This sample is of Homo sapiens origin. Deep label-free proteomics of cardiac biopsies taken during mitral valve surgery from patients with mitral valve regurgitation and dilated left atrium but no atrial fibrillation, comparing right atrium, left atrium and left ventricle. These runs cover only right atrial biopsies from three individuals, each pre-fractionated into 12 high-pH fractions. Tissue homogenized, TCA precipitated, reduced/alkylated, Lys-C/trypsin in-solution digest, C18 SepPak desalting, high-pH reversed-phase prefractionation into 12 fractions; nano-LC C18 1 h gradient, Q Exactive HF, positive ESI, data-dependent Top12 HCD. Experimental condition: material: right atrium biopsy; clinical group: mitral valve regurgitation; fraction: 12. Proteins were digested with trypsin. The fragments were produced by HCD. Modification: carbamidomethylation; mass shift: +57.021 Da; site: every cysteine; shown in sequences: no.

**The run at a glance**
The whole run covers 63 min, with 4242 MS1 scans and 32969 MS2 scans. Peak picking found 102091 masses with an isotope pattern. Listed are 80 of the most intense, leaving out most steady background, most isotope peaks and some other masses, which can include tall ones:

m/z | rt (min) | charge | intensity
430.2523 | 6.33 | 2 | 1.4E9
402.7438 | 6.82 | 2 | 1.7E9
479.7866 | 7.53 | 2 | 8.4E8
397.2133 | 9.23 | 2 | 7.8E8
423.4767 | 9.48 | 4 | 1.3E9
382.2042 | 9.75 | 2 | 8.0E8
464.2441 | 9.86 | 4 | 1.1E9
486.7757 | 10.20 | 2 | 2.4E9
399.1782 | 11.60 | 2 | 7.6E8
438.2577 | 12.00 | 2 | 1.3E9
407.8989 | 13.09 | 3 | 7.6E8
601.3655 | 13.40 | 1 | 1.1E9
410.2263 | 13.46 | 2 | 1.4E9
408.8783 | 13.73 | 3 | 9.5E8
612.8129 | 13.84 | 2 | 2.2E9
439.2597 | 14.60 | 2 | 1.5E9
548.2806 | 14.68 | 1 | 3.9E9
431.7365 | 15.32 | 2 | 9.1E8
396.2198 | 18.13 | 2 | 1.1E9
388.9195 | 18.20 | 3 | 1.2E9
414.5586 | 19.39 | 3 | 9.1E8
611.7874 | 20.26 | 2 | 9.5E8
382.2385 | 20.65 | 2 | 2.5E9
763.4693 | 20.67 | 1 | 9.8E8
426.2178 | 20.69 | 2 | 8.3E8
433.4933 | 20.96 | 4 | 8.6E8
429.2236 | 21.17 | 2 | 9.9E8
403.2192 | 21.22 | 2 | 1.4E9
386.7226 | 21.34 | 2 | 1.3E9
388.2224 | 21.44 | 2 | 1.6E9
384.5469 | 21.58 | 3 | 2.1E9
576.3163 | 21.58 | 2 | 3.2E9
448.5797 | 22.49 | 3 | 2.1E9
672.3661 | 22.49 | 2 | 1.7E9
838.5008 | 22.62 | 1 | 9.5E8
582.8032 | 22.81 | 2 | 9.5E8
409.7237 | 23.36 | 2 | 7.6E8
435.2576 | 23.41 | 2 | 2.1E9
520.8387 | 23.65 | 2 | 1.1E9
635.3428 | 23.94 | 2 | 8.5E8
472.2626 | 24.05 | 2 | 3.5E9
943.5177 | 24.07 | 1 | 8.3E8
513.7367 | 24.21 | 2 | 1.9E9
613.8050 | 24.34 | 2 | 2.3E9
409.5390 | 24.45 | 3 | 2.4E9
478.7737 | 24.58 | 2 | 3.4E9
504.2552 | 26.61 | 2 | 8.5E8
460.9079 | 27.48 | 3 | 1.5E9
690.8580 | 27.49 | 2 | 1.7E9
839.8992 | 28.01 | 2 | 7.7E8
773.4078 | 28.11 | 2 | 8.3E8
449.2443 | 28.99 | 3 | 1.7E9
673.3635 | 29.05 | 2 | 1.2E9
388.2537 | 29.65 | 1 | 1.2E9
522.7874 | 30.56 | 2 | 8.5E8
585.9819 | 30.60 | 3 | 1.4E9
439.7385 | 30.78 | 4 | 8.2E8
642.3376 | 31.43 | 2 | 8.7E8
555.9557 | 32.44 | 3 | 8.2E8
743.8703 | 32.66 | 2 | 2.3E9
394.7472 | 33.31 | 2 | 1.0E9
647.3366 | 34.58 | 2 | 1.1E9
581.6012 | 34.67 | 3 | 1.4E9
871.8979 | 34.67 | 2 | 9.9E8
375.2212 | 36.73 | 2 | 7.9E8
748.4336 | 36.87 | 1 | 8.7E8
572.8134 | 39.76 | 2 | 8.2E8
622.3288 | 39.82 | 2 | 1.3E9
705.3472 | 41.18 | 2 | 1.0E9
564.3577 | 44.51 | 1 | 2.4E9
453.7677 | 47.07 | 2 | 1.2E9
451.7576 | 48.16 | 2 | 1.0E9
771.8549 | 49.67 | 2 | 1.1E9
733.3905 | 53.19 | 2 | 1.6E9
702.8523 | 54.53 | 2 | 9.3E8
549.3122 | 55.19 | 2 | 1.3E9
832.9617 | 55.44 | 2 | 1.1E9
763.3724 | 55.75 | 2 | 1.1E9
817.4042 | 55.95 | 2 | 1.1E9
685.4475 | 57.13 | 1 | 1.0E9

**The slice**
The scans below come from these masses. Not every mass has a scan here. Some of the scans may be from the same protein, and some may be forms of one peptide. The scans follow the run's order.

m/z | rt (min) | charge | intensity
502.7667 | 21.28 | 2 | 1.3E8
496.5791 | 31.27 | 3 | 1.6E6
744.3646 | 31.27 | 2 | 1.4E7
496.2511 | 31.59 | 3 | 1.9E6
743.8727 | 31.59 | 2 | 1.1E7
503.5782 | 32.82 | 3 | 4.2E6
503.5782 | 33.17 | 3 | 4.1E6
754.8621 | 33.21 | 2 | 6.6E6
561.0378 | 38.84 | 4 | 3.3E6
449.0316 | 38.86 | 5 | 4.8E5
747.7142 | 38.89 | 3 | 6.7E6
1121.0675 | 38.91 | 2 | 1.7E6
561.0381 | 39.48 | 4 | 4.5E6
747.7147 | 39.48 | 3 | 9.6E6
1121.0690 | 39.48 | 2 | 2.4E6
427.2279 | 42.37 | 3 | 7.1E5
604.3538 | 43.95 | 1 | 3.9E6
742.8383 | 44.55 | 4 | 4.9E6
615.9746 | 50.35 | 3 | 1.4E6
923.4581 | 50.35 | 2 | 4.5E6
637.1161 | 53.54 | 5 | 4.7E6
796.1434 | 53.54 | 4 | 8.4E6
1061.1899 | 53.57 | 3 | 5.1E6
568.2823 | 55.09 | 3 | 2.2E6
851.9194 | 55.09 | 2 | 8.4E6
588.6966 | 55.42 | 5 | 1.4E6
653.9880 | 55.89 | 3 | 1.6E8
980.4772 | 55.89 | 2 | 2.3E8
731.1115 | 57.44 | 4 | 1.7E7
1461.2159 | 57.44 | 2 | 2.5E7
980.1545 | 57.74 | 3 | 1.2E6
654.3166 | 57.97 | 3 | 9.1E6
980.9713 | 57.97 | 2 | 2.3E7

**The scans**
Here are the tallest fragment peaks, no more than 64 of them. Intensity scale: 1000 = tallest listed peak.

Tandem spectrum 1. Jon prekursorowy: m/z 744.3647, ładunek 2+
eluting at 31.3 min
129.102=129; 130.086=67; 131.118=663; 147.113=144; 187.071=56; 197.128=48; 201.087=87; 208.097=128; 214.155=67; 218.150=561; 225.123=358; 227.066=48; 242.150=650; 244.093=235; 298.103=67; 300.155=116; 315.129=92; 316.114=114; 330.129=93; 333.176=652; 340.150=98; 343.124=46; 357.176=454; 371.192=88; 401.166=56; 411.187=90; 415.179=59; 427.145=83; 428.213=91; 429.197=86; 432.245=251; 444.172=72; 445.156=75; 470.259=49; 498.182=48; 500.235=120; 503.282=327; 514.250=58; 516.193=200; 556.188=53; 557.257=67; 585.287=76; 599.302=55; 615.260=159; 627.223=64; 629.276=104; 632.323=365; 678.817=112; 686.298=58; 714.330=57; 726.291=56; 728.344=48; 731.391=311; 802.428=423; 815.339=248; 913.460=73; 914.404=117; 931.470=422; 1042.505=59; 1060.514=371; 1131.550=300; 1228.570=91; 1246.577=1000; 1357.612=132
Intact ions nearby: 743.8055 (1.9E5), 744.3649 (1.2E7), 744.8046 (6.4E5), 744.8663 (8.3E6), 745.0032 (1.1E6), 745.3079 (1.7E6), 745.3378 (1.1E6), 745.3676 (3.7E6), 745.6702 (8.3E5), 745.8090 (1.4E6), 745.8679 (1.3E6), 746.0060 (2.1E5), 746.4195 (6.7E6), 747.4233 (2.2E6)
Ranking:
#1 LQDAEEAVEAVN[+0.9840]AK, probability 99%
Protein: Myosin-6 (MYH6, P13533)
Matched peaks:
y12: 1246.577
y3: 333.176
b2: 242.150
y2: 218.150
b3: 357.176
y8: 802.428
y9: 931.470
y10: 1060.514
y6: 632.323
b2-17: 225.123
y5: 503.282
y7: 731.391
y11: 1131.550
y4: 432.245
internal QD: 244.093
y1: 147.113
y13-17: 1357.612
y1-18: 129.102
internal EAV: 300.155
internal DAE: 316.114
y13-18^2+: 678.817
b3-17: 340.150
internal AEE: 330.129
internal QDA: 315.129
y12-18: 1228.570
b4: 428.213
b4-17: 411.187
internal AVEA: 371.192
internal AE: 201.087
internal EEAV: 429.197
internal DAEE: 445.156
y9-18: 913.460
internal QDAE: 444.172
b5: 557.257
a2: 214.155
y1-17: 130.086
internal DAE-18: 298.103
y10-18: 1042.505
internal EAVN[+0.9840]: 415.179
b6: 686.298
internal DA: 187.071
internal AEEA: 401.166

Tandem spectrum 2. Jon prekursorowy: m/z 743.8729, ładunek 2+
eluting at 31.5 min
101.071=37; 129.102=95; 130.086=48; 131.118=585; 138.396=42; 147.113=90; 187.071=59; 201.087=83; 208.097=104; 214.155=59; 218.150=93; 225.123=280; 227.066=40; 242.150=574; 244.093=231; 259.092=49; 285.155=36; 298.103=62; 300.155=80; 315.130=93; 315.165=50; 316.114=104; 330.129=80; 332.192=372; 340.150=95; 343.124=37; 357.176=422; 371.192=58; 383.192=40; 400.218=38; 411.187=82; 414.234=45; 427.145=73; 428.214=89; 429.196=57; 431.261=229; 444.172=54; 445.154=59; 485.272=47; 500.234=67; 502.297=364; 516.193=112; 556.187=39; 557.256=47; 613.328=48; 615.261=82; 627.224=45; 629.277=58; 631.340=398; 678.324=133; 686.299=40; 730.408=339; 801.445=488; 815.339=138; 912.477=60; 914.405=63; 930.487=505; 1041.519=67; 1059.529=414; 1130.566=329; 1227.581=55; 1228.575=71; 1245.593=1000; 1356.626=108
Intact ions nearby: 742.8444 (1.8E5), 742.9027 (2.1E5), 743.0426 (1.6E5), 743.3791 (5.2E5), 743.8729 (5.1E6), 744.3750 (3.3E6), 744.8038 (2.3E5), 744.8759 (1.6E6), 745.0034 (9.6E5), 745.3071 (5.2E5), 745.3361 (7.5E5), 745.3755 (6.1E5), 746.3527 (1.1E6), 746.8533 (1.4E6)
Against scan 1, the neutral mass is about 0.98 Da lighter. Recurring here: that scan's b2, b3, b4, b5, b6, y1 and y2. Shifted by that mass: that scan's y3 to 332.192, y4 to 431.261, y5 to 502.297, y6 to 631.340, y7 to 730.408.
Ranking:
#1 LQDAEEAVEAVNAK, probability 99%
Protein: Myosin-6 (MYH6, P13533)
Matched peaks:
y12: 1245.593
b2: 242.150
y9: 930.487
y8: 801.445
b3: 357.176
y10: 1059.529
y6: 631.340
y3: 332.192
y5: 502.297
y7: 730.408
y11: 1130.566
b2-17: 225.123
internal QD: 244.093
y4: 431.261
y13-18^2+: 678.324
y13-17: 1356.626
internal DAE: 316.114
b3-17: 340.150
y1-18: 129.102
internal QDA: 315.130
y2: 218.150
y1: 147.113
b4: 428.214
internal AE: 201.087
b4-17: 411.187
internal EAV: 300.155
internal AEE: 330.129
y12-17: 1228.575
y10-18: 1041.519
internal DAE-18: 298.103
y9-18: 912.477
internal DAEE: 445.154
a2: 214.155
internal DA: 187.071
internal AVEA: 371.192
internal EEAV: 429.196
y12-18: 1227.581
internal QDAE: 444.172
y3-17: 315.165
internal EE: 259.092
y6-18: 613.328
y1-17: 130.086
y5-17: 485.272
b5: 557.256
y4-17: 414.234
b6: 686.299
a4: 400.218
imm(Q): 101.071
internal AVN: 285.155

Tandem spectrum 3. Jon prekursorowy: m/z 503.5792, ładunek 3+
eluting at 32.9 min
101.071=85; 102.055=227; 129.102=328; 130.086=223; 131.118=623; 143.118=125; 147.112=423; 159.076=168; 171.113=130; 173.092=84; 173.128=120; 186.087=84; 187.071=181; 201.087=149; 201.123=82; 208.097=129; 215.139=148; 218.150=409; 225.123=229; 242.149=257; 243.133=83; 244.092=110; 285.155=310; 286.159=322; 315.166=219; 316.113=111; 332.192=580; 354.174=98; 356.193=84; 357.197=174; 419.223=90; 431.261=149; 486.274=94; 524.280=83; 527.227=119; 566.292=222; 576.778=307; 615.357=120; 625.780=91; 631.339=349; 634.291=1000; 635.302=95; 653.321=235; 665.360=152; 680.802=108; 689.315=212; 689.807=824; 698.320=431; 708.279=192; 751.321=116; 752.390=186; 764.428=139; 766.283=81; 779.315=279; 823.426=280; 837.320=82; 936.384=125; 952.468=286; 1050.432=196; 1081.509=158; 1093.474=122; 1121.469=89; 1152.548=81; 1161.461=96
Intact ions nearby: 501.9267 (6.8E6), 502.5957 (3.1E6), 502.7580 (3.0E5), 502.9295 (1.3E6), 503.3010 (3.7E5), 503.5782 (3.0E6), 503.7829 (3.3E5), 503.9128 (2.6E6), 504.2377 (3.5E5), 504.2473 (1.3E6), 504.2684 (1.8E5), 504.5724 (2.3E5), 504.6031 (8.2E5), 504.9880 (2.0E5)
Against scan 2, this peptide measures about 21.98 Da heavier. The peaks in common include scan 2's b2, y1, y2, y3, y4 and y6. Moved by the same mass: scan 2's b6 to 708.279, y9 to 952.468, y10 to 1081.509, y11 to 1152.548.
Ranking:
#1 LQDAEEAVEAVNAK with a sodium ion in place of a proton (+21.982 Da); the site is not settled, probability 90%
Protein: Myosin-6 (MYH6, P13533)
Matched peaks:
y12^2+: 634.291
y13-17^2+: 689.807
y3: 332.192
y13^2+: 698.320
y1: 147.112
y2: 218.150
y6: 631.339
y1-18: 129.102
internal AVN: 285.155
y11^2+: 576.778
y9: 952.468
b7: 779.315
b2: 242.149
b2-17: 225.123
imm(E): 102.055
y1-17: 130.086
y3-17: 315.166
y13-18^2+: 689.315
b6: 708.279
internal DA: 187.071
y7-17^2+: 357.197
internal DA-28: 159.076
y10: 1081.509
internal AE: 201.087
y4: 431.261
internal AV: 171.113
internal AV-28: 143.118
a7: 751.321
internal DAE: 316.113
internal QD: 244.092
y12-17^2+: 625.780
imm(Q): 101.071
internal NA: 186.087
internal AE-28: 173.092
internal AVNA: 356.193
y2-17: 201.123
y11: 1152.548

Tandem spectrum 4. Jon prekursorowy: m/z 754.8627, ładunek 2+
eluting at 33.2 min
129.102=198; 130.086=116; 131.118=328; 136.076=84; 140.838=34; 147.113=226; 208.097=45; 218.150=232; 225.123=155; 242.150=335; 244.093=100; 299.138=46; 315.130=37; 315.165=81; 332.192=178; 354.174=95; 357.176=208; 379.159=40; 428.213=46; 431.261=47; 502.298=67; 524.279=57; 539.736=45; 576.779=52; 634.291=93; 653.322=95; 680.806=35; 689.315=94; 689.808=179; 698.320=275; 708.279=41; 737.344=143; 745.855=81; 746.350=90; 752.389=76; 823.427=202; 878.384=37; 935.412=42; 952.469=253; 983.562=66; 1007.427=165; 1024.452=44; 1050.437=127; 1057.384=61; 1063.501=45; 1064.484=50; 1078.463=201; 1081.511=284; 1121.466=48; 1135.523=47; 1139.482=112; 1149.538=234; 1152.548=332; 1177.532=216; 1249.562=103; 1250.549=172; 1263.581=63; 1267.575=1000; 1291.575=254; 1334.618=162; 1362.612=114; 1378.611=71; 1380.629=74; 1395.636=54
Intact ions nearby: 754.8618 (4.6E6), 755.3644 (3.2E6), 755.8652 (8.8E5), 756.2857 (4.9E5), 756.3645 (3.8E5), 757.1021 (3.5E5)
The same neutral mass as scan 3, at another charge and at about the same time. The peaks in common include scan 3's y3, y4, y9, y10, y11, y11^2+, y12^2+ and y13^2+.
Ranking:
#1 LQDAEEAVEAVNAK with a sodium ion in place of a proton (+21.982 Da); the site is not settled, probability 90%
Protein: Myosin-6 (MYH6, P13533)
Matched peaks:
y12: 1267.575
b2: 242.150
y11: 1152.548
y10: 1081.511
y13^2+: 698.320
b12: 1291.575
y9: 952.469
a11: 1149.538
y2: 218.150
y1: 147.113
b11: 1177.532
b3: 357.176
b10: 1078.463
y1-18: 129.102
y13-17^2+: 689.808
y3: 332.192
y12-17: 1250.549
b9: 1007.427
a13: 1334.618
b2-17: 225.123
y1-17: 130.086
b13: 1362.612
y12-18: 1249.562
internal QD: 244.093
y13-18^2+: 689.315
y12^2+: 634.291
p-17^2+: 746.350
y3-17: 315.165
p-18^2+: 745.855
y13-17: 1378.611
y5: 502.298
a12: 1263.581
y13: 1395.636
y11^2+: 576.779
y10-17: 1064.484
y11-17: 1135.523
y4: 431.261
b4: 428.213
y10-18: 1063.501
b6: 708.279
internal QDA: 315.130
b8: 878.384

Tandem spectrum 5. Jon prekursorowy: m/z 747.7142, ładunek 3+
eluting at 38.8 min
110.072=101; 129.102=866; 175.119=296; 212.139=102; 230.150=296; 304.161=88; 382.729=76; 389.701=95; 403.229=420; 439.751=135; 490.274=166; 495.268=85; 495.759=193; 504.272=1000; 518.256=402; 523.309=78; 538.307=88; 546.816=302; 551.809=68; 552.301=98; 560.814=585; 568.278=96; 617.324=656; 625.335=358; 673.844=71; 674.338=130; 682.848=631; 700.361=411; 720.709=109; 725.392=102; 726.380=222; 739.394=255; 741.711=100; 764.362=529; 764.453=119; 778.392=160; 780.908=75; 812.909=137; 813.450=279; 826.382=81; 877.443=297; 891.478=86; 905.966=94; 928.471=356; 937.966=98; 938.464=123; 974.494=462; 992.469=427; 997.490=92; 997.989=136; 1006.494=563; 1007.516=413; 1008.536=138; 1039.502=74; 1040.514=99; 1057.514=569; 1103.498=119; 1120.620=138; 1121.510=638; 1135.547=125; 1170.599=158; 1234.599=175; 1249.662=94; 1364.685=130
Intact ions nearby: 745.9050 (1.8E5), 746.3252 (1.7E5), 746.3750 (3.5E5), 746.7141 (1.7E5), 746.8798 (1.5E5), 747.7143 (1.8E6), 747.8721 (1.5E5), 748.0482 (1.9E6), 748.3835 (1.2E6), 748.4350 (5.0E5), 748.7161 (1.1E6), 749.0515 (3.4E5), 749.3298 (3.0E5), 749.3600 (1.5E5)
Ranking:
#1 TKHRLQNEIEDLM[+15.9949]VDVER, probability 99%
Protein: Myosin-6 (MYH6, P13533) (or a close relative)
Matched peaks:
b8^2+: 504.272
y5: 617.324
y9: 1121.510
b11^2+: 682.848
b9^2+: 560.814
y9-64: 1057.514
y16^2+: 1006.494
y6: 764.362
y16-64^2+: 974.494
y8: 992.469
y3: 403.229
y6-64: 700.361
y4: 518.256
b10^2+: 625.335
y8-64: 928.471
y7: 877.443
b2: 230.150
y1: 175.119
y7-64: 813.450
b12^2+: 739.394
p-64^3+: 726.380
b8-17^2+: 495.759
y10: 1234.599
y10-64: 1170.599
b9: 1120.620
b13^2+: 812.909
y16-17^2+: 997.989
b7^2+: 439.751
b11-17^2+: 674.338
b11: 1364.685
y15^2+ M+1: 938.464
b6: 764.453
y9-18: 1103.498
b2-18: 212.139
imm(H): 110.072
p-18^3+: 741.711
b9-17^2+: 552.301
y15^2+: 937.966
b10: 1249.662
y15-64^2+: 905.966
y16-18^2+: 997.490
y2: 304.161
b8-18^2+: 495.268
b4: 523.309
b6^2+: 382.729
b11-18^2+: 673.844
b9-18^2+: 551.809

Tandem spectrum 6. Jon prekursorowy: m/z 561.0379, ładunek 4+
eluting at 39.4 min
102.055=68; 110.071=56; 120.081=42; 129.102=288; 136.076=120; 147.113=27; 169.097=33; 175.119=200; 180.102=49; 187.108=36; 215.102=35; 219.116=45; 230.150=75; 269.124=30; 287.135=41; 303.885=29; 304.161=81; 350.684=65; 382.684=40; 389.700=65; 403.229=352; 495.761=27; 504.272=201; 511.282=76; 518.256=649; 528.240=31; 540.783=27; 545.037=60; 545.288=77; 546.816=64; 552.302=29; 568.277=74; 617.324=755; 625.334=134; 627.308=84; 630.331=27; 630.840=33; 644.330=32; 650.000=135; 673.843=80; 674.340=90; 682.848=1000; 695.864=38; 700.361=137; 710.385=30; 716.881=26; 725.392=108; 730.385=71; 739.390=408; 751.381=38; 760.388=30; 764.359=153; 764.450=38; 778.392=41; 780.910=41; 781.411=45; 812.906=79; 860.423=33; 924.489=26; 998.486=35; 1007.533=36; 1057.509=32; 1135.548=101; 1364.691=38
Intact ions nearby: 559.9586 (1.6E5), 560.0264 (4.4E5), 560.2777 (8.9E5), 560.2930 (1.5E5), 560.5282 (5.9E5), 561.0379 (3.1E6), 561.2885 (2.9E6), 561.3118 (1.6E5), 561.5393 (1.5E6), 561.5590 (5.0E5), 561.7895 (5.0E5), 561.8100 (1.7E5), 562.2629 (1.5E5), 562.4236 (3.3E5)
The same neutral mass as scan 5, in a different charge state. The peaks in common include scan 5's b12^2+, b13^2+, y1, y2, y3, y4, y5 and y6.
Ranking:
#1 TKHRLQNEIEDLM[+15.9949]VDVER, probability 99%
Protein: Myosin-6 (MYH6, P13533) (or a close relative)
Matched peaks:
b11^2+: 682.848
y5: 617.324
y4: 518.256
b12^2+: 739.390
y3: 403.229
b8^2+: 504.272
y1: 175.119
y6: 764.359
y6-64: 700.361
b10^2+: 625.334
b11-17^2+: 674.340
y2: 304.161
b11-18^2+: 673.843
b13^2+: 812.906
p-64^4+ M+1: 545.288
b2: 230.150
b12-18^2+: 730.385
imm(E): 102.055
y6-64^2+: 350.684
p-64^4+: 545.037
imm(H): 110.071
y2-17: 287.135
y6^2+: 382.684
b11: 1364.691
b6: 764.450
b8: 1007.533
internal VD-28: 187.108
internal VD: 215.102
y7-17: 860.423
y9-64: 1057.509
b9-17^2+: 552.302
b8-17^2+: 495.761

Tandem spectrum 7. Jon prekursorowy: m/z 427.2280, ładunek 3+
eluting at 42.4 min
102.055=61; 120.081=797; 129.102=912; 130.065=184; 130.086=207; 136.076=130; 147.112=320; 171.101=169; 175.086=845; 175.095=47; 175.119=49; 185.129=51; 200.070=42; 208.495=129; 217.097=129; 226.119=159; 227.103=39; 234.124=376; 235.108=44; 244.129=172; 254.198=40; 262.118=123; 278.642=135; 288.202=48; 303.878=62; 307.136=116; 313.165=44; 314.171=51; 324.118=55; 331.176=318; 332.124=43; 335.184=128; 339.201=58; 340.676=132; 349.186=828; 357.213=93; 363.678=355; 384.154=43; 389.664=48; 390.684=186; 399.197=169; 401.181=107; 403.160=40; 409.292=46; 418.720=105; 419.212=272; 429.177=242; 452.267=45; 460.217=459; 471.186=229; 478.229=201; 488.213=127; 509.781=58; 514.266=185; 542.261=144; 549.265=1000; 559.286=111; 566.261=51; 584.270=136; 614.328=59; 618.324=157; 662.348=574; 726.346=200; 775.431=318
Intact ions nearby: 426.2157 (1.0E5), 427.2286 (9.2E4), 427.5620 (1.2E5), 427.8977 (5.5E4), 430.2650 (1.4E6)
Ranking:
#1 NFDKILAEW[+15.9949]K, probability 75%
Protein: Myosin-6 (MYH6, P13533) (or a close relative), if the peptide is right
Matched peaks:
y4: 549.265
y1-18: 129.102
y2: 349.186
imm(F): 120.081
y5: 662.348
y3-18: 460.217
a2: 234.124
y1: 147.112
y6: 775.431
y2-18: 331.176
y1-17: 130.086
y3: 478.229
internal DK: 244.129
b5: 618.324
b4-17: 488.213
b2: 262.118
internal DKI: 357.213
imm(E): 102.055
y8^2+: 509.781
internal LA: 185.129
internal LAE: 314.171
y2^2+: 175.095
y7^2+: 452.267
internal EW[+15.9949]: 332.124
internal AEW[+15.9949]: 403.160

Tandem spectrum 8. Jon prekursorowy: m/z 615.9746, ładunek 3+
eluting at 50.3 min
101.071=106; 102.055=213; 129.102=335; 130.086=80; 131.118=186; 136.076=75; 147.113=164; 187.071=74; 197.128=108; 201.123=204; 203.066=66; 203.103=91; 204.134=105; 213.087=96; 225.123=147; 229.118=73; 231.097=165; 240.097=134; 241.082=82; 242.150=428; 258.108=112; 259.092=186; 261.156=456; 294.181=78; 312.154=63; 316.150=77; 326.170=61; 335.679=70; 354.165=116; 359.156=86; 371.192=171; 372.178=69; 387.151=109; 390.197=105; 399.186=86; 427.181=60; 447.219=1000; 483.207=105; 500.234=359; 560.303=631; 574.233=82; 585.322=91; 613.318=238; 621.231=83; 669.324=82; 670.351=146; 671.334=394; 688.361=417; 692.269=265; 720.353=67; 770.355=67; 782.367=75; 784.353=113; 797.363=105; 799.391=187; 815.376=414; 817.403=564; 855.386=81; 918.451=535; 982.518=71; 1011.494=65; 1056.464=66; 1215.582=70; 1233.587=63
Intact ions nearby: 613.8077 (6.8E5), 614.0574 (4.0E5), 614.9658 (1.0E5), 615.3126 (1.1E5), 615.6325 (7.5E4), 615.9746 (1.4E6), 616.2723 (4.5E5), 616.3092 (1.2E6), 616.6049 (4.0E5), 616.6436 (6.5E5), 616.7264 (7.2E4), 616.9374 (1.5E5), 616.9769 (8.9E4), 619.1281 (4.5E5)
Ranking:
#1 LQEEISDLTEQLGEGGK, probability 99%
Protein: Myosin-6 (MYH6, P13533)
Matched peaks:
y5: 447.219
y6: 560.303
y8: 817.403
y9: 918.451
y3: 261.156
b2: 242.150
y7: 688.361
b7: 815.376
y7-17: 671.334
b4: 500.234
y1-18: 129.102
b5: 613.318
imm(E): 102.055
internal IS: 201.123
y8-18: 799.391
internal EE: 259.092
b3: 371.192
internal TE: 231.097
y1: 147.113
b2-17: 225.123
y7-18: 670.351
internal QE-18: 240.097
b3-17: 354.165
internal QE: 258.108
internal QEE: 387.151
imm(Q): 101.071
b7-18: 797.363
y4: 390.197
b4-17: 483.207
y2: 204.134
internal TE-18: 213.087
internal TE-28: 203.103
a5: 585.322
internal TEQ: 359.156
internal EE-18: 241.082
y1-17: 130.086
internal ISD: 316.150
internal GE: 187.071
internal DL: 229.118
y12-18: 1215.582
y7-18^2+: 335.679
internal EEI: 372.178
internal SD: 203.066
b9-18: 1011.494
y12: 1233.587

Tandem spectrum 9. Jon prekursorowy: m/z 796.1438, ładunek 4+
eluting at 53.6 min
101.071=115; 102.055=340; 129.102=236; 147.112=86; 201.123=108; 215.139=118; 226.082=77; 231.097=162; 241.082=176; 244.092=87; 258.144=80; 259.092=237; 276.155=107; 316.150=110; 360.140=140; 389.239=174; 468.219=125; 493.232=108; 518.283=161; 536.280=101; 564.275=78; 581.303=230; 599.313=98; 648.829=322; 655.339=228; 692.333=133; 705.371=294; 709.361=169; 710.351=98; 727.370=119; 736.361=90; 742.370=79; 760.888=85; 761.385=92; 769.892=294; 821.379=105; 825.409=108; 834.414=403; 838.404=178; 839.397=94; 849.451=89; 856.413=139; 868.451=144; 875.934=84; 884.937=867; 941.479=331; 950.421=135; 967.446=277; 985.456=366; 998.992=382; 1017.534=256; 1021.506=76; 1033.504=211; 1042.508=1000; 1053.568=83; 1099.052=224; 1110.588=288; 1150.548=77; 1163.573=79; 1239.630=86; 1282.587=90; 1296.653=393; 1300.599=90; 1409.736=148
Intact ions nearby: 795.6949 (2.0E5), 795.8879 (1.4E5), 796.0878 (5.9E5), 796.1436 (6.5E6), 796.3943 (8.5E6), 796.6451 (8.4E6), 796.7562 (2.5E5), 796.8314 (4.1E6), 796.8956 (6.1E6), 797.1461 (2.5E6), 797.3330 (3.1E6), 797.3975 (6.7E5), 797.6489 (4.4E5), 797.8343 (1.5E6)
Ranking:
#1 ENKNLQEEISDLTEQ[+0.9840]LGEGGKNVHELEK, probability 99%
Protein: Myosin-6 (MYH6, P13533)
Matched peaks:
y19^2+: 1042.508
y16^2+: 884.937
y15^2+: 834.414
y12: 1296.653
y18^2+: 998.992
b8: 985.456
a1: 102.055
y17^2+: 941.479
y12^2+: 648.829
y13^2+: 705.371
y14^2+: 769.892
y10: 1110.588
b8-18: 967.446
internal EE: 259.092
y1-18: 129.102
b5-18: 581.303
y5: 655.339
y20^2+: 1099.052
y19-18^2+: 1033.504
b7-18: 838.404
internal EE-18: 241.082
y3: 389.239
b6-18: 709.361
internal TE: 231.097
y4: 518.283
y13: 1409.736
y7: 868.451
internal TEQ[+0.9840]: 360.140
b7: 856.413
b4-18: 468.219
b6: 727.370
internal LT: 215.139
imm(Q): 101.071
internal ISD: 316.150
y15-18^2+: 825.409
b8^2+: 493.232
internal IS: 201.123
y2: 276.155
b5: 599.313
b6-17: 710.351
y14-17^2+: 761.385
b11: 1300.599
b11-18: 1282.587
b2: 244.092
y11: 1239.630
y1: 147.112
y14-18^2+: 760.888
y16-18^2+: 875.934
y9: 1053.568
y2-18: 258.144
y21^2+: 1163.573
b2-18: 226.082

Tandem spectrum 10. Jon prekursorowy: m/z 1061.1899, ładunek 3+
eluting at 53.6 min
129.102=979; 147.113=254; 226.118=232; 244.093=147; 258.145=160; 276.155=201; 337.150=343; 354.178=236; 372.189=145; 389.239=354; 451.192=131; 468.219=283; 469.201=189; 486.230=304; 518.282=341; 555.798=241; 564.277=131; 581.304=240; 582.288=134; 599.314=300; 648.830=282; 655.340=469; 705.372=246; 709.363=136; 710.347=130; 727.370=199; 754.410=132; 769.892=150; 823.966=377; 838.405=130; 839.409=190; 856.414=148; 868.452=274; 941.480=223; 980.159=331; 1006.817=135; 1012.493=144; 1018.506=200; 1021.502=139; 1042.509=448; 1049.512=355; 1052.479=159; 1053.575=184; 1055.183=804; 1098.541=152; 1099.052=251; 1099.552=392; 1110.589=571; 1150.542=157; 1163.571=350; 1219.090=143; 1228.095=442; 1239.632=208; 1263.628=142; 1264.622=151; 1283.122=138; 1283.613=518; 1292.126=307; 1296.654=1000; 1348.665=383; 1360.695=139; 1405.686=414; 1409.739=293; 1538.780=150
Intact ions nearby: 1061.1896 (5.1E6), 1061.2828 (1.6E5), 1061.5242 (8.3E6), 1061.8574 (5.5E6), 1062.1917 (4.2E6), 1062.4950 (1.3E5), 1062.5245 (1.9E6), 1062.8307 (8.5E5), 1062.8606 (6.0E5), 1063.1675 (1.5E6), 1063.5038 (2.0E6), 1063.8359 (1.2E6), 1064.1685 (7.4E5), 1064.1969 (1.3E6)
Same neutral mass as scan 9, in a different charge state and at about the same time. Recurring here: that scan's y12^2+, y13, y13^2+, y14^2+, y17^2+, y19^2+, y20^2+ and y21^2+.
Ranking:
#1 ENKNLQEEISDLTEQ[+0.9840]LGEGGKNVHELEK, probability 99%
Protein: Myosin-6 (MYH6, P13533)
Matched peaks:
y12: 1296.654
y1-18: 129.102
p-18^3+: 1055.183
y10: 1110.589
y23-17^2+: 1283.613
y5: 655.340
y19^2+: 1042.509
y22^2+: 1228.095
y25^2+: 1405.686
y20^2+ M+1: 1099.552
y24^2+: 1348.665
y3: 389.239
y21^2+: 1163.571
y4: 518.282
y26^3+: 980.159
y23^2+: 1292.126
b4: 486.230
b5: 599.314
y13: 1409.739
b4-18: 468.219
y12^2+: 648.830
y7: 868.452
y1: 147.113
y20^2+: 1099.052
y13^2+: 705.372
y10^2+: 555.798
b5-18: 581.304
b3-18: 354.178
y17^2+: 941.480
y11: 1239.632
y2: 276.155
b6: 727.370
b4-17: 469.201
y9: 1053.575
y2-18: 258.145
b9: 1098.541
y14^2+: 769.892
y14: 1538.780
b7: 856.414
b2: 244.093
b3: 372.189
y22-18^2+: 1219.090
y23-18^2+: 1283.122
b6-18: 709.363
b5-17: 582.288
y6: 754.410
b7-18: 838.405
b6-17: 710.347

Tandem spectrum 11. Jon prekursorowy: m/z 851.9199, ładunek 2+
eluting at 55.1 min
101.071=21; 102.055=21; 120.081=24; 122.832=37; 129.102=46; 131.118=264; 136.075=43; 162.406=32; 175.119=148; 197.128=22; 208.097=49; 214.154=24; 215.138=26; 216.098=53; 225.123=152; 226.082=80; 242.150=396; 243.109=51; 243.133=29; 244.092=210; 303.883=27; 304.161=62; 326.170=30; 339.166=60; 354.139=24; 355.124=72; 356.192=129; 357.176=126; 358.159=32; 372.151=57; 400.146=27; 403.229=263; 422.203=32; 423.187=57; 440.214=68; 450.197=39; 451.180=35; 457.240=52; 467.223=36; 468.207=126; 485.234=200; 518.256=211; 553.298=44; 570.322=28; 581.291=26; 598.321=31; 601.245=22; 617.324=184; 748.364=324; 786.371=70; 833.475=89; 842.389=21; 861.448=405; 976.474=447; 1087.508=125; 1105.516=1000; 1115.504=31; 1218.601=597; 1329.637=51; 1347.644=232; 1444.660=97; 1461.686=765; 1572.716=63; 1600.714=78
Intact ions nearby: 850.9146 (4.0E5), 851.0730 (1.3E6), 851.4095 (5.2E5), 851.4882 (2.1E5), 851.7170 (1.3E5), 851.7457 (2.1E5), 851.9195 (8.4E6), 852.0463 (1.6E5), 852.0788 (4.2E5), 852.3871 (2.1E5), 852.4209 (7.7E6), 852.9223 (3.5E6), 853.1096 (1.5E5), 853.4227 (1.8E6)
Against scan 5, the neutral mass is about 538.30 Da lighter. The peaks in common include scan 5's y1, y2, y3, y4 and y5.
Ranking:
#1 LQNEIEDLMVDVER, probability 99%
Protein: Myosin-6 (MYH6, P13533) (or a close relative)
Matched peaks:
y9: 1105.516
y12: 1461.686
y10: 1218.601
y8: 976.474
y7: 861.448
b2: 242.150
y6: 748.364
y3: 403.229
y11: 1347.644
y4: 518.256
internal NE: 244.092
b4: 485.234
y5: 617.324
b2-17: 225.123
y1: 175.119
b3: 356.192
b4-17: 468.207
internal NEI: 357.176
y9-18: 1087.508
y12-17: 1444.660
internal NE-18: 226.082
y13-18^2+: 786.371
y13-17: 1572.716
y2: 304.161
b3-17: 339.166
internal QNE: 372.151
internal NE-28: 216.098
a4: 457.240
y11-18: 1329.637
internal QN: 243.109
b4-18: 467.223
internal IED: 358.159
b5: 598.321
internal EI: 243.133
a5: 570.322
b5-17: 581.291
internal EI-28: 215.138
internal QNE-18: 354.139
a2: 214.154
imm(Q): 101.071
imm(E): 102.055
b7: 842.389

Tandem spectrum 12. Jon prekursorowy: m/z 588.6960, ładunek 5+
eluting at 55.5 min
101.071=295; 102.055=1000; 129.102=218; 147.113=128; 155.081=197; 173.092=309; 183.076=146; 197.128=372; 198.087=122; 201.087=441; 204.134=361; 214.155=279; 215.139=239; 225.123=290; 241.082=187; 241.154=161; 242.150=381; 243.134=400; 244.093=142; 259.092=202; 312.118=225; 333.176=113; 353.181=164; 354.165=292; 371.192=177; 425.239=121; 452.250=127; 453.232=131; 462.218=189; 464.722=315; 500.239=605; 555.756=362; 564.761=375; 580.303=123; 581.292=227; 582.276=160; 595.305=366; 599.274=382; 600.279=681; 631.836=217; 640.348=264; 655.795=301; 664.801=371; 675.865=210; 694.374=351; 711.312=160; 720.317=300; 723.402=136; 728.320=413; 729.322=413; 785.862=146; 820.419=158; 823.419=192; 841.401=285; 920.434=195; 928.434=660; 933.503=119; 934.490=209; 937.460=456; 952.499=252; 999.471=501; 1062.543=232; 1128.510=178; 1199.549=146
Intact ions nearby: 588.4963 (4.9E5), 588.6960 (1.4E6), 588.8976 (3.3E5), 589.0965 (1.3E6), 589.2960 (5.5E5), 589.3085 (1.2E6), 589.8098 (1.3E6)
Ranking:
#1 QLEVEKLELQSALEEAEASLEHEEGK picked at isotope +1, probability 98%
Protein: Myosin-6 (MYH6, P13533)
Matched peaks:
imm(E): 102.055
y11^2+: 600.279
y8: 928.434
y9^2+: 500.239
y9: 999.471
y25^3+: 937.460
internal EA: 201.087
y13^2+: 729.322
y6: 728.320
internal LE: 243.134
y5: 599.274
b2: 242.150
y10^2+: 564.761
y12^2+: 664.801
y10-18^2+: 555.756
y2: 204.134
y8^2+: 464.722
internal EA-28: 173.092
y12-18^2+: 655.795
y13-18^2+: 720.317
a1: 101.071
b3-17: 354.165
b2-17: 225.123
y7: 841.401
a2: 214.155
b11-18^2+: 640.348
b8-17: 952.499
internal LE-28: 215.139
b5-18: 581.292
y1-18: 129.102
b12-18^2+: 675.865
internal EE: 259.092
y4: 462.218
internal EE-18: 241.082
y10: 1128.510
b3: 371.192
b3-18: 353.181
b5-17: 582.276
y11: 1199.549
internal EA-18: 183.076
y14^2+: 785.862
b4-17: 453.232
y1: 147.113
b4-18: 452.250
y3: 333.176

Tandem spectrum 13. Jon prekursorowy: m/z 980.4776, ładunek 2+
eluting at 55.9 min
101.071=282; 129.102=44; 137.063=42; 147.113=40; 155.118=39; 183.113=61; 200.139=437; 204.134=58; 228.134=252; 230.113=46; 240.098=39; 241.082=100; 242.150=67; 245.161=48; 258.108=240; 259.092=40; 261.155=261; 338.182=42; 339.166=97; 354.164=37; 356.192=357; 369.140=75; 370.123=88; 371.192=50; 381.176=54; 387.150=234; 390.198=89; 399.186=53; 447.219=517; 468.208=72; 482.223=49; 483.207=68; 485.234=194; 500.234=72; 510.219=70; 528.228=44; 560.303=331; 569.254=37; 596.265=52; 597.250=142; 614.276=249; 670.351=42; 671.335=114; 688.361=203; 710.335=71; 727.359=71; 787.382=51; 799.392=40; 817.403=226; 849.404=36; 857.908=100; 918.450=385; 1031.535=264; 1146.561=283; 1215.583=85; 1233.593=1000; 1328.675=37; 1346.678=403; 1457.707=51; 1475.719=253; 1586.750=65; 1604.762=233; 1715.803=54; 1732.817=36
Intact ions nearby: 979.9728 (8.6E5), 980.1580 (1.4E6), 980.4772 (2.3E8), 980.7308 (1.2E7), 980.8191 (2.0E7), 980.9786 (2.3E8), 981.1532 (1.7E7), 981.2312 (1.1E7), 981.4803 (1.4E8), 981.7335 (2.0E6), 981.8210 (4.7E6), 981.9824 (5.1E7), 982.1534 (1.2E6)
Against scan 8, the neutral mass is about 114.04 Da heavier. The peaks in common include scan 8's y3, y4, y5, y6, y7, y8, y9 and y12. Moved by the same mass: that scan's b2 to 356.192 (b3 here), b3 to 485.234 (b4 here), b4 to 614.276 (b5 here), b5 to 727.359 (b6 here).
Ranking:
#1 NLQEEISDLTEQLGEGGK, probability 99%
Protein: Myosin-6 (MYH6, P13533)
Matched peaks:
y12: 1233.593
y5: 447.219
a2: 200.139
y13: 1346.678
y9: 918.450
b3: 356.192
y6: 560.303
y11: 1146.561
imm(Q): 101.071
y10: 1031.535
y3: 261.155
y14: 1475.719
b2: 228.134
b5: 614.276
internal QE: 258.108
internal QEE: 387.150
y15: 1604.762
y8: 817.403
y7: 688.361
b4: 485.234
b5-17: 597.250
y7-17: 671.335
internal EE-18: 241.082
y16-18^2+: 857.908
b3-17: 339.166
y4: 390.198
y12-18: 1215.583
internal QEE-18: 369.140
b4-17: 468.208
internal LQEE: 500.234
b6-17: 710.335
b6: 727.359
internal LQ: 242.150
y15-18: 1586.750
y2: 204.134
y16-17: 1715.803
b5-18: 596.265
y14-18: 1457.707
internal LQE: 371.192
internal QE-28: 230.113
y1-18: 129.102
b3-18: 338.182
y7-18: 670.351
internal EE: 259.092
y1: 147.113
y8-18: 799.392
internal QE-18: 240.098
y13-18: 1328.675
y16: 1732.817

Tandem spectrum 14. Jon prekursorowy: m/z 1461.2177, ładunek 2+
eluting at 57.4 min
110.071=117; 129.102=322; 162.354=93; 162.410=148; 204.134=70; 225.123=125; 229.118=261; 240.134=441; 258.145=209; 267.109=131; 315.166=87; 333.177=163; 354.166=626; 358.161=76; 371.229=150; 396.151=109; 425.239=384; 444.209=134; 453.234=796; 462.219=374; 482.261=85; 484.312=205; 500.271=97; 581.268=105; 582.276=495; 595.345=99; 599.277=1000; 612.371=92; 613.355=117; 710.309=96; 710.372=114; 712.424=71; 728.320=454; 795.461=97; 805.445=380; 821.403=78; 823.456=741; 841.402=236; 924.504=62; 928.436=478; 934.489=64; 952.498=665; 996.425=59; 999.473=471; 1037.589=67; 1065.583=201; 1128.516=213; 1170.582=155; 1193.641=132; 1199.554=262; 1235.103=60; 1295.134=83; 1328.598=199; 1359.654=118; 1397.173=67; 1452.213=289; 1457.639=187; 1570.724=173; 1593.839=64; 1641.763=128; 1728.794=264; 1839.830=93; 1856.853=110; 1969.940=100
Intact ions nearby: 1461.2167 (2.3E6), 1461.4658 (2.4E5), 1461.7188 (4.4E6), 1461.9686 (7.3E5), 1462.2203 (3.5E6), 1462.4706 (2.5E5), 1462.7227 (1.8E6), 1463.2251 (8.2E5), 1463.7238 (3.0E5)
Ranking:
#1 [-17.0265]-QLEVEKLELQSALEEAEASLEHEEGK, probability 99%
Protein: Myosin-6 (MYH6, P13533)
Matched peaks:
y5: 599.277
b4: 453.234
b7: 823.456
b8: 952.498
b3: 354.166
b5: 582.276
y8: 928.436
y9: 999.473
y6: 728.320
internal EK-18: 240.134
a4: 425.239
b7-18: 805.445
y4: 462.219
y1-18: 129.102
p-18^2+: 1452.213
y16: 1728.794
y11: 1199.554
internal EV: 229.118
y7: 841.402
y10: 1128.516
internal EK: 258.145
internal KLEL: 484.312
b9: 1065.583
y12: 1328.598
y13: 1457.639
y14: 1570.724
y3: 333.177
y21^2+: 1170.582
internal EKL: 371.229
y4-18: 444.209
b10: 1193.641
internal EH: 267.109
y15: 1641.763
b2: 225.123
b24^2+: 1359.654
imm(H): 110.071
b6: 710.372
y17: 1856.853
internal EHE: 396.151
y5-18: 581.268
y18: 1969.940
internal EKLE: 500.271
a7: 795.461
y6-18: 710.309
y17-17: 1839.830
y3-18: 315.166
b23^2+: 1295.134
internal EVE: 358.161
y2: 204.134
a9: 1037.589
b14: 1593.839
b8-18: 934.489
a8: 924.504
y22^2+: 1235.103

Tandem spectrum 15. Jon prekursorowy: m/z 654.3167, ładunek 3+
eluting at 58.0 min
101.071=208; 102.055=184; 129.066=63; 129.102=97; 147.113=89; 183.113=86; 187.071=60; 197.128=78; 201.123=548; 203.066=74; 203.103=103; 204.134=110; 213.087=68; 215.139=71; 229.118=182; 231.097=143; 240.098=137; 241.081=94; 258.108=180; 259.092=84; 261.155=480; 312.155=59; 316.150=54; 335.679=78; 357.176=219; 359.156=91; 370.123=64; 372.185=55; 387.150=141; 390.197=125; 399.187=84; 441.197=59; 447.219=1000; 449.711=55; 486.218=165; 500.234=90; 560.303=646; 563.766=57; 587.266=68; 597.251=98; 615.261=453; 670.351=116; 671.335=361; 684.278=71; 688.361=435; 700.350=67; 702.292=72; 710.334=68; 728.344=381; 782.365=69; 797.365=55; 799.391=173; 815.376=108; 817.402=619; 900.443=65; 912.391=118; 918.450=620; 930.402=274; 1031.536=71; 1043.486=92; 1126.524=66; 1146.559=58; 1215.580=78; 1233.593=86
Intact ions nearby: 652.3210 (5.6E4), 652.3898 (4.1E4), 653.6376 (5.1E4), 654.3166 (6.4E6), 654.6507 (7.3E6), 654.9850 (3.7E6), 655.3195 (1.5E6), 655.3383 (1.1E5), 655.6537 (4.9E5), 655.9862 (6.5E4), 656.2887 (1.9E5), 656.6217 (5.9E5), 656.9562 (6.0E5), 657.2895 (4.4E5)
Against scan 13, the neutral mass is about 0.99 Da heavier. The peaks in common include scan 13's y5, y6, y7, y8, y9, y10, y11 and y12. Moved by the same mass: scan 13's b2 to 229.118, b3 to 357.176, b4 to 486.218, b5 to 615.261, b6 to 728.344.
Ranking:
#1 N[+0.9840]LQEEISDLTEQLGEGGK, probability 99%
Protein: Myosin-6 (MYH6, P13533)
Matched peaks:
y5: 447.219
y6: 560.303
y9: 918.450
y8: 817.402
a2: 201.123
y3: 261.155
b5: 615.261
y7: 688.361
b6: 728.344
y7-17: 671.335
b8: 930.402
b3: 357.176
imm(Q): 101.071
imm(E): 102.055
b2: 229.118
internal QE: 258.108
y8-18: 799.391
b4: 486.218
internal TE: 231.097
internal QEE: 387.150
internal QE-18: 240.098
y4: 390.197
b8-18: 912.391
y7-18: 670.351
y2: 204.134
b7: 815.376
internal TE-28: 203.103
b5-18: 597.251
y1-18: 129.102
internal EE-18: 241.081
b9: 1043.486
internal TEQ: 359.156
internal LQEE: 500.234
y1: 147.113
y12: 1233.593
internal EE: 259.092
y7-18^2+: 335.679
y12-18: 1215.580
internal LT-18: 197.128
internal SD: 203.066
internal LT: 215.139
y10: 1031.536
b6-18: 710.334
a5: 587.266
internal TE-18: 213.087
a6: 700.350
b10-18: 1126.524
y9-18: 900.443
internal GE: 187.071
y11: 1146.559
b7-18: 797.365
y4-18: 372.185
internal ISD: 316.150

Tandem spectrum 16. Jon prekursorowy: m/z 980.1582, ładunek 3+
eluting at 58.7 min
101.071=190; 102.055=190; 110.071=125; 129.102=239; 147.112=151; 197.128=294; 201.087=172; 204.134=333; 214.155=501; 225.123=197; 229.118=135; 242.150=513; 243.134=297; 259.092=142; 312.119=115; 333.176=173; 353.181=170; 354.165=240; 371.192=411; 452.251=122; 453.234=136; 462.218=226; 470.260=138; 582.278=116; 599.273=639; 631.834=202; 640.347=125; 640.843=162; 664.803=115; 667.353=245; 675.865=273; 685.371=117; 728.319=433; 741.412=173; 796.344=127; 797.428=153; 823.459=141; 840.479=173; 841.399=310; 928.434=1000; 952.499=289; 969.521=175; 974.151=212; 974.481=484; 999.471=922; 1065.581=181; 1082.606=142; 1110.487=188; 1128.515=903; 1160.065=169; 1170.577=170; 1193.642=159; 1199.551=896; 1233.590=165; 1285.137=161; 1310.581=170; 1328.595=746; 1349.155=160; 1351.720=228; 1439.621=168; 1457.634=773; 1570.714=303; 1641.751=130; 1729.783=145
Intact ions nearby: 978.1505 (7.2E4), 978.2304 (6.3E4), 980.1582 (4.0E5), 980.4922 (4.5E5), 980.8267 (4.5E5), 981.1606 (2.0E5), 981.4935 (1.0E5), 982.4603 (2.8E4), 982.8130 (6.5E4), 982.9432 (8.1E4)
Compared with scan 14, the neutral mass is about 17.03 Da heavier. Shared peaks include scan 14's y8, y9, y10, y11, y12, y13, y14 and y15. Moved by the same mass: scan 14's b2 to 242.150, b3 to 371.192, b4 to 470.260, b7 to 840.479, b8 to 969.521.
Ranking:
#1 QLEVEKLELQSALEEAEASLEHEEGK, probability 99%
Protein: Myosin-6 (MYH6, P13533)
Matched peaks:
y8: 928.434
y9: 999.471
y10: 1128.515
y11: 1199.551
y13: 1457.634
y12: 1328.595
y5: 599.273
b2: 242.150
a2: 214.155
p-17^3+: 974.481
y6: 728.319
b3: 371.192
y2: 204.134
y7: 841.399
y14: 1570.714
internal LE: 243.134
b8-17: 952.499
b12-18^2+: 675.865
b3-17: 354.165
y1-18: 129.102
y4: 462.218
p-18^3+: 974.151
b2-17: 225.123
imm(E): 102.055
a1: 101.071
b9-17: 1065.581
b8: 969.521
y3: 333.176
b7: 840.479
b13^2+: 741.412
internal EA: 201.087
b3-18: 353.181
y12-18: 1310.581
y13-18: 1439.621
b11-17^2+: 640.843
y24^2+: 1349.155
b10-17: 1193.642
y1: 147.112
internal EE: 259.092
b9: 1082.606
b7-17: 823.459
b4: 470.260
b4-17: 453.234
internal EV: 229.118
y15: 1641.751
imm(H): 110.071
b11-18^2+: 640.347
b4-18: 452.251
b5-17: 582.278
y12^2+: 664.803

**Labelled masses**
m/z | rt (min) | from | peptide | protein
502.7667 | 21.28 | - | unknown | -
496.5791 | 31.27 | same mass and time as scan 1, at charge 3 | LQDAEEAVEAVN[+0.9840]AK | MYH6
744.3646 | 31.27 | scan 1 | LQDAEEAVEAVN[+0.9840]AK | MYH6
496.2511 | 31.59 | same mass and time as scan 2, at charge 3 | LQDAEEAVEAVNAK | MYH6
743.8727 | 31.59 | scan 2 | LQDAEEAVEAVNAK | MYH6
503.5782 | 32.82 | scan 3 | LQDAEEAVEAVNAK and a sodium ion in place of a proton (+21.982 Da), position not fixed by the fragments | MYH6
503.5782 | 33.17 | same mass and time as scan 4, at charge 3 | LQDAEEAVEAVNAK with a sodium ion in place of a proton (+21.982 Da); the site is not settled | MYH6
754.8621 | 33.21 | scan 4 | LQDAEEAVEAVNAK, carrying a sodium ion in place of a proton (+21.982 Da) at an undetermined site | MYH6
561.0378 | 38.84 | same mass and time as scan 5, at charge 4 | TKHRLQNEIEDLM[+15.9949]VDVER | MYH6 (or a close relative)
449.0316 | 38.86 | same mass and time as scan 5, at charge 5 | TKHRLQNEIEDLM[+15.9949]VDVER | MYH6 (or a close relative)
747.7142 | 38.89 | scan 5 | TKHRLQNEIEDLM[+15.9949]VDVER | MYH6 (or a close relative)
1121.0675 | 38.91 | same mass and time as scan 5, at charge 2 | TKHRLQNEIEDLM[+15.9949]VDVER | MYH6 (or a close relative)
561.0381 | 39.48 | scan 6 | TKHRLQNEIEDLM[+15.9949]VDVER | MYH6 (or a close relative)
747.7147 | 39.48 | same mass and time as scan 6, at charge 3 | TKHRLQNEIEDLM[+15.9949]VDVER | MYH6 (or a close relative)
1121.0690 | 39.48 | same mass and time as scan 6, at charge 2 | TKHRLQNEIEDLM[+15.9949]VDVER | MYH6 (or a close relative)
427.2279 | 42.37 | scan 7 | NFDKILAEW[+15.9949]K (uncertain) | MYH6 (or a close relative), if the peptide is right
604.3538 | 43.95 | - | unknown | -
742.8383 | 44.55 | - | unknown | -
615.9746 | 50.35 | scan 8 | LQEEISDLTEQLGEGGK | MYH6
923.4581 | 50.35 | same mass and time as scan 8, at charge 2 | LQEEISDLTEQLGEGGK | MYH6
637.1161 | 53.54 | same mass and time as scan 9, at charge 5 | ENKNLQEEISDLTEQ[+0.9840]LGEGGKNVHELEK | MYH6
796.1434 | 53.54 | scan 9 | ENKNLQEEISDLTEQ[+0.9840]LGEGGKNVHELEK | MYH6
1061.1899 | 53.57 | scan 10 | ENKNLQEEISDLTEQ[+0.9840]LGEGGKNVHELEK | MYH6
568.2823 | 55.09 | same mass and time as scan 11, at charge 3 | LQNEIEDLMVDVER | MYH6 (or a close relative)
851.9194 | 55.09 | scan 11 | LQNEIEDLMVDVER | MYH6 (or a close relative)
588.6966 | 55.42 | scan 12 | QLEVEKLELQSALEEAEASLEHEEGK picked at isotope +1 | MYH6
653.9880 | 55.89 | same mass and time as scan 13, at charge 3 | NLQEEISDLTEQLGEGGK | MYH6
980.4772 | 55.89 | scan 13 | NLQEEISDLTEQLGEGGK | MYH6
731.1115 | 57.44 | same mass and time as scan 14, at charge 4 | [-17.0265]-QLEVEKLELQSALEEAEASLEHEEGK | MYH6
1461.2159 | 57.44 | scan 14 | [-17.0265]-QLEVEKLELQSALEEAEASLEHEEGK | MYH6
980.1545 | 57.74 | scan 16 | QLEVEKLELQSALEEAEASLEHEEGK | MYH6
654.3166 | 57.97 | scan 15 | N[+0.9840]LQEEISDLTEQLGEGGK | MYH6
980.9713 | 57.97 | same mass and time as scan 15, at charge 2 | N[+0.9840]LQEEISDLTEQLGEGGK | MYH6

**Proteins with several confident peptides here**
- Scans 1, 2, 3, 4, 5, 6, 8, 9, 10, 11, 12, 13, 14, 15 and 16: 7 peptides of Myosin-6 (MYH6, P13533). These scans cover residues 1399-1412, 1419-1436, 1503-1530 and 1534-1559 of its 1939 residues. 2 of the peptides could also come from a close relative. Scan 7 may belong here too.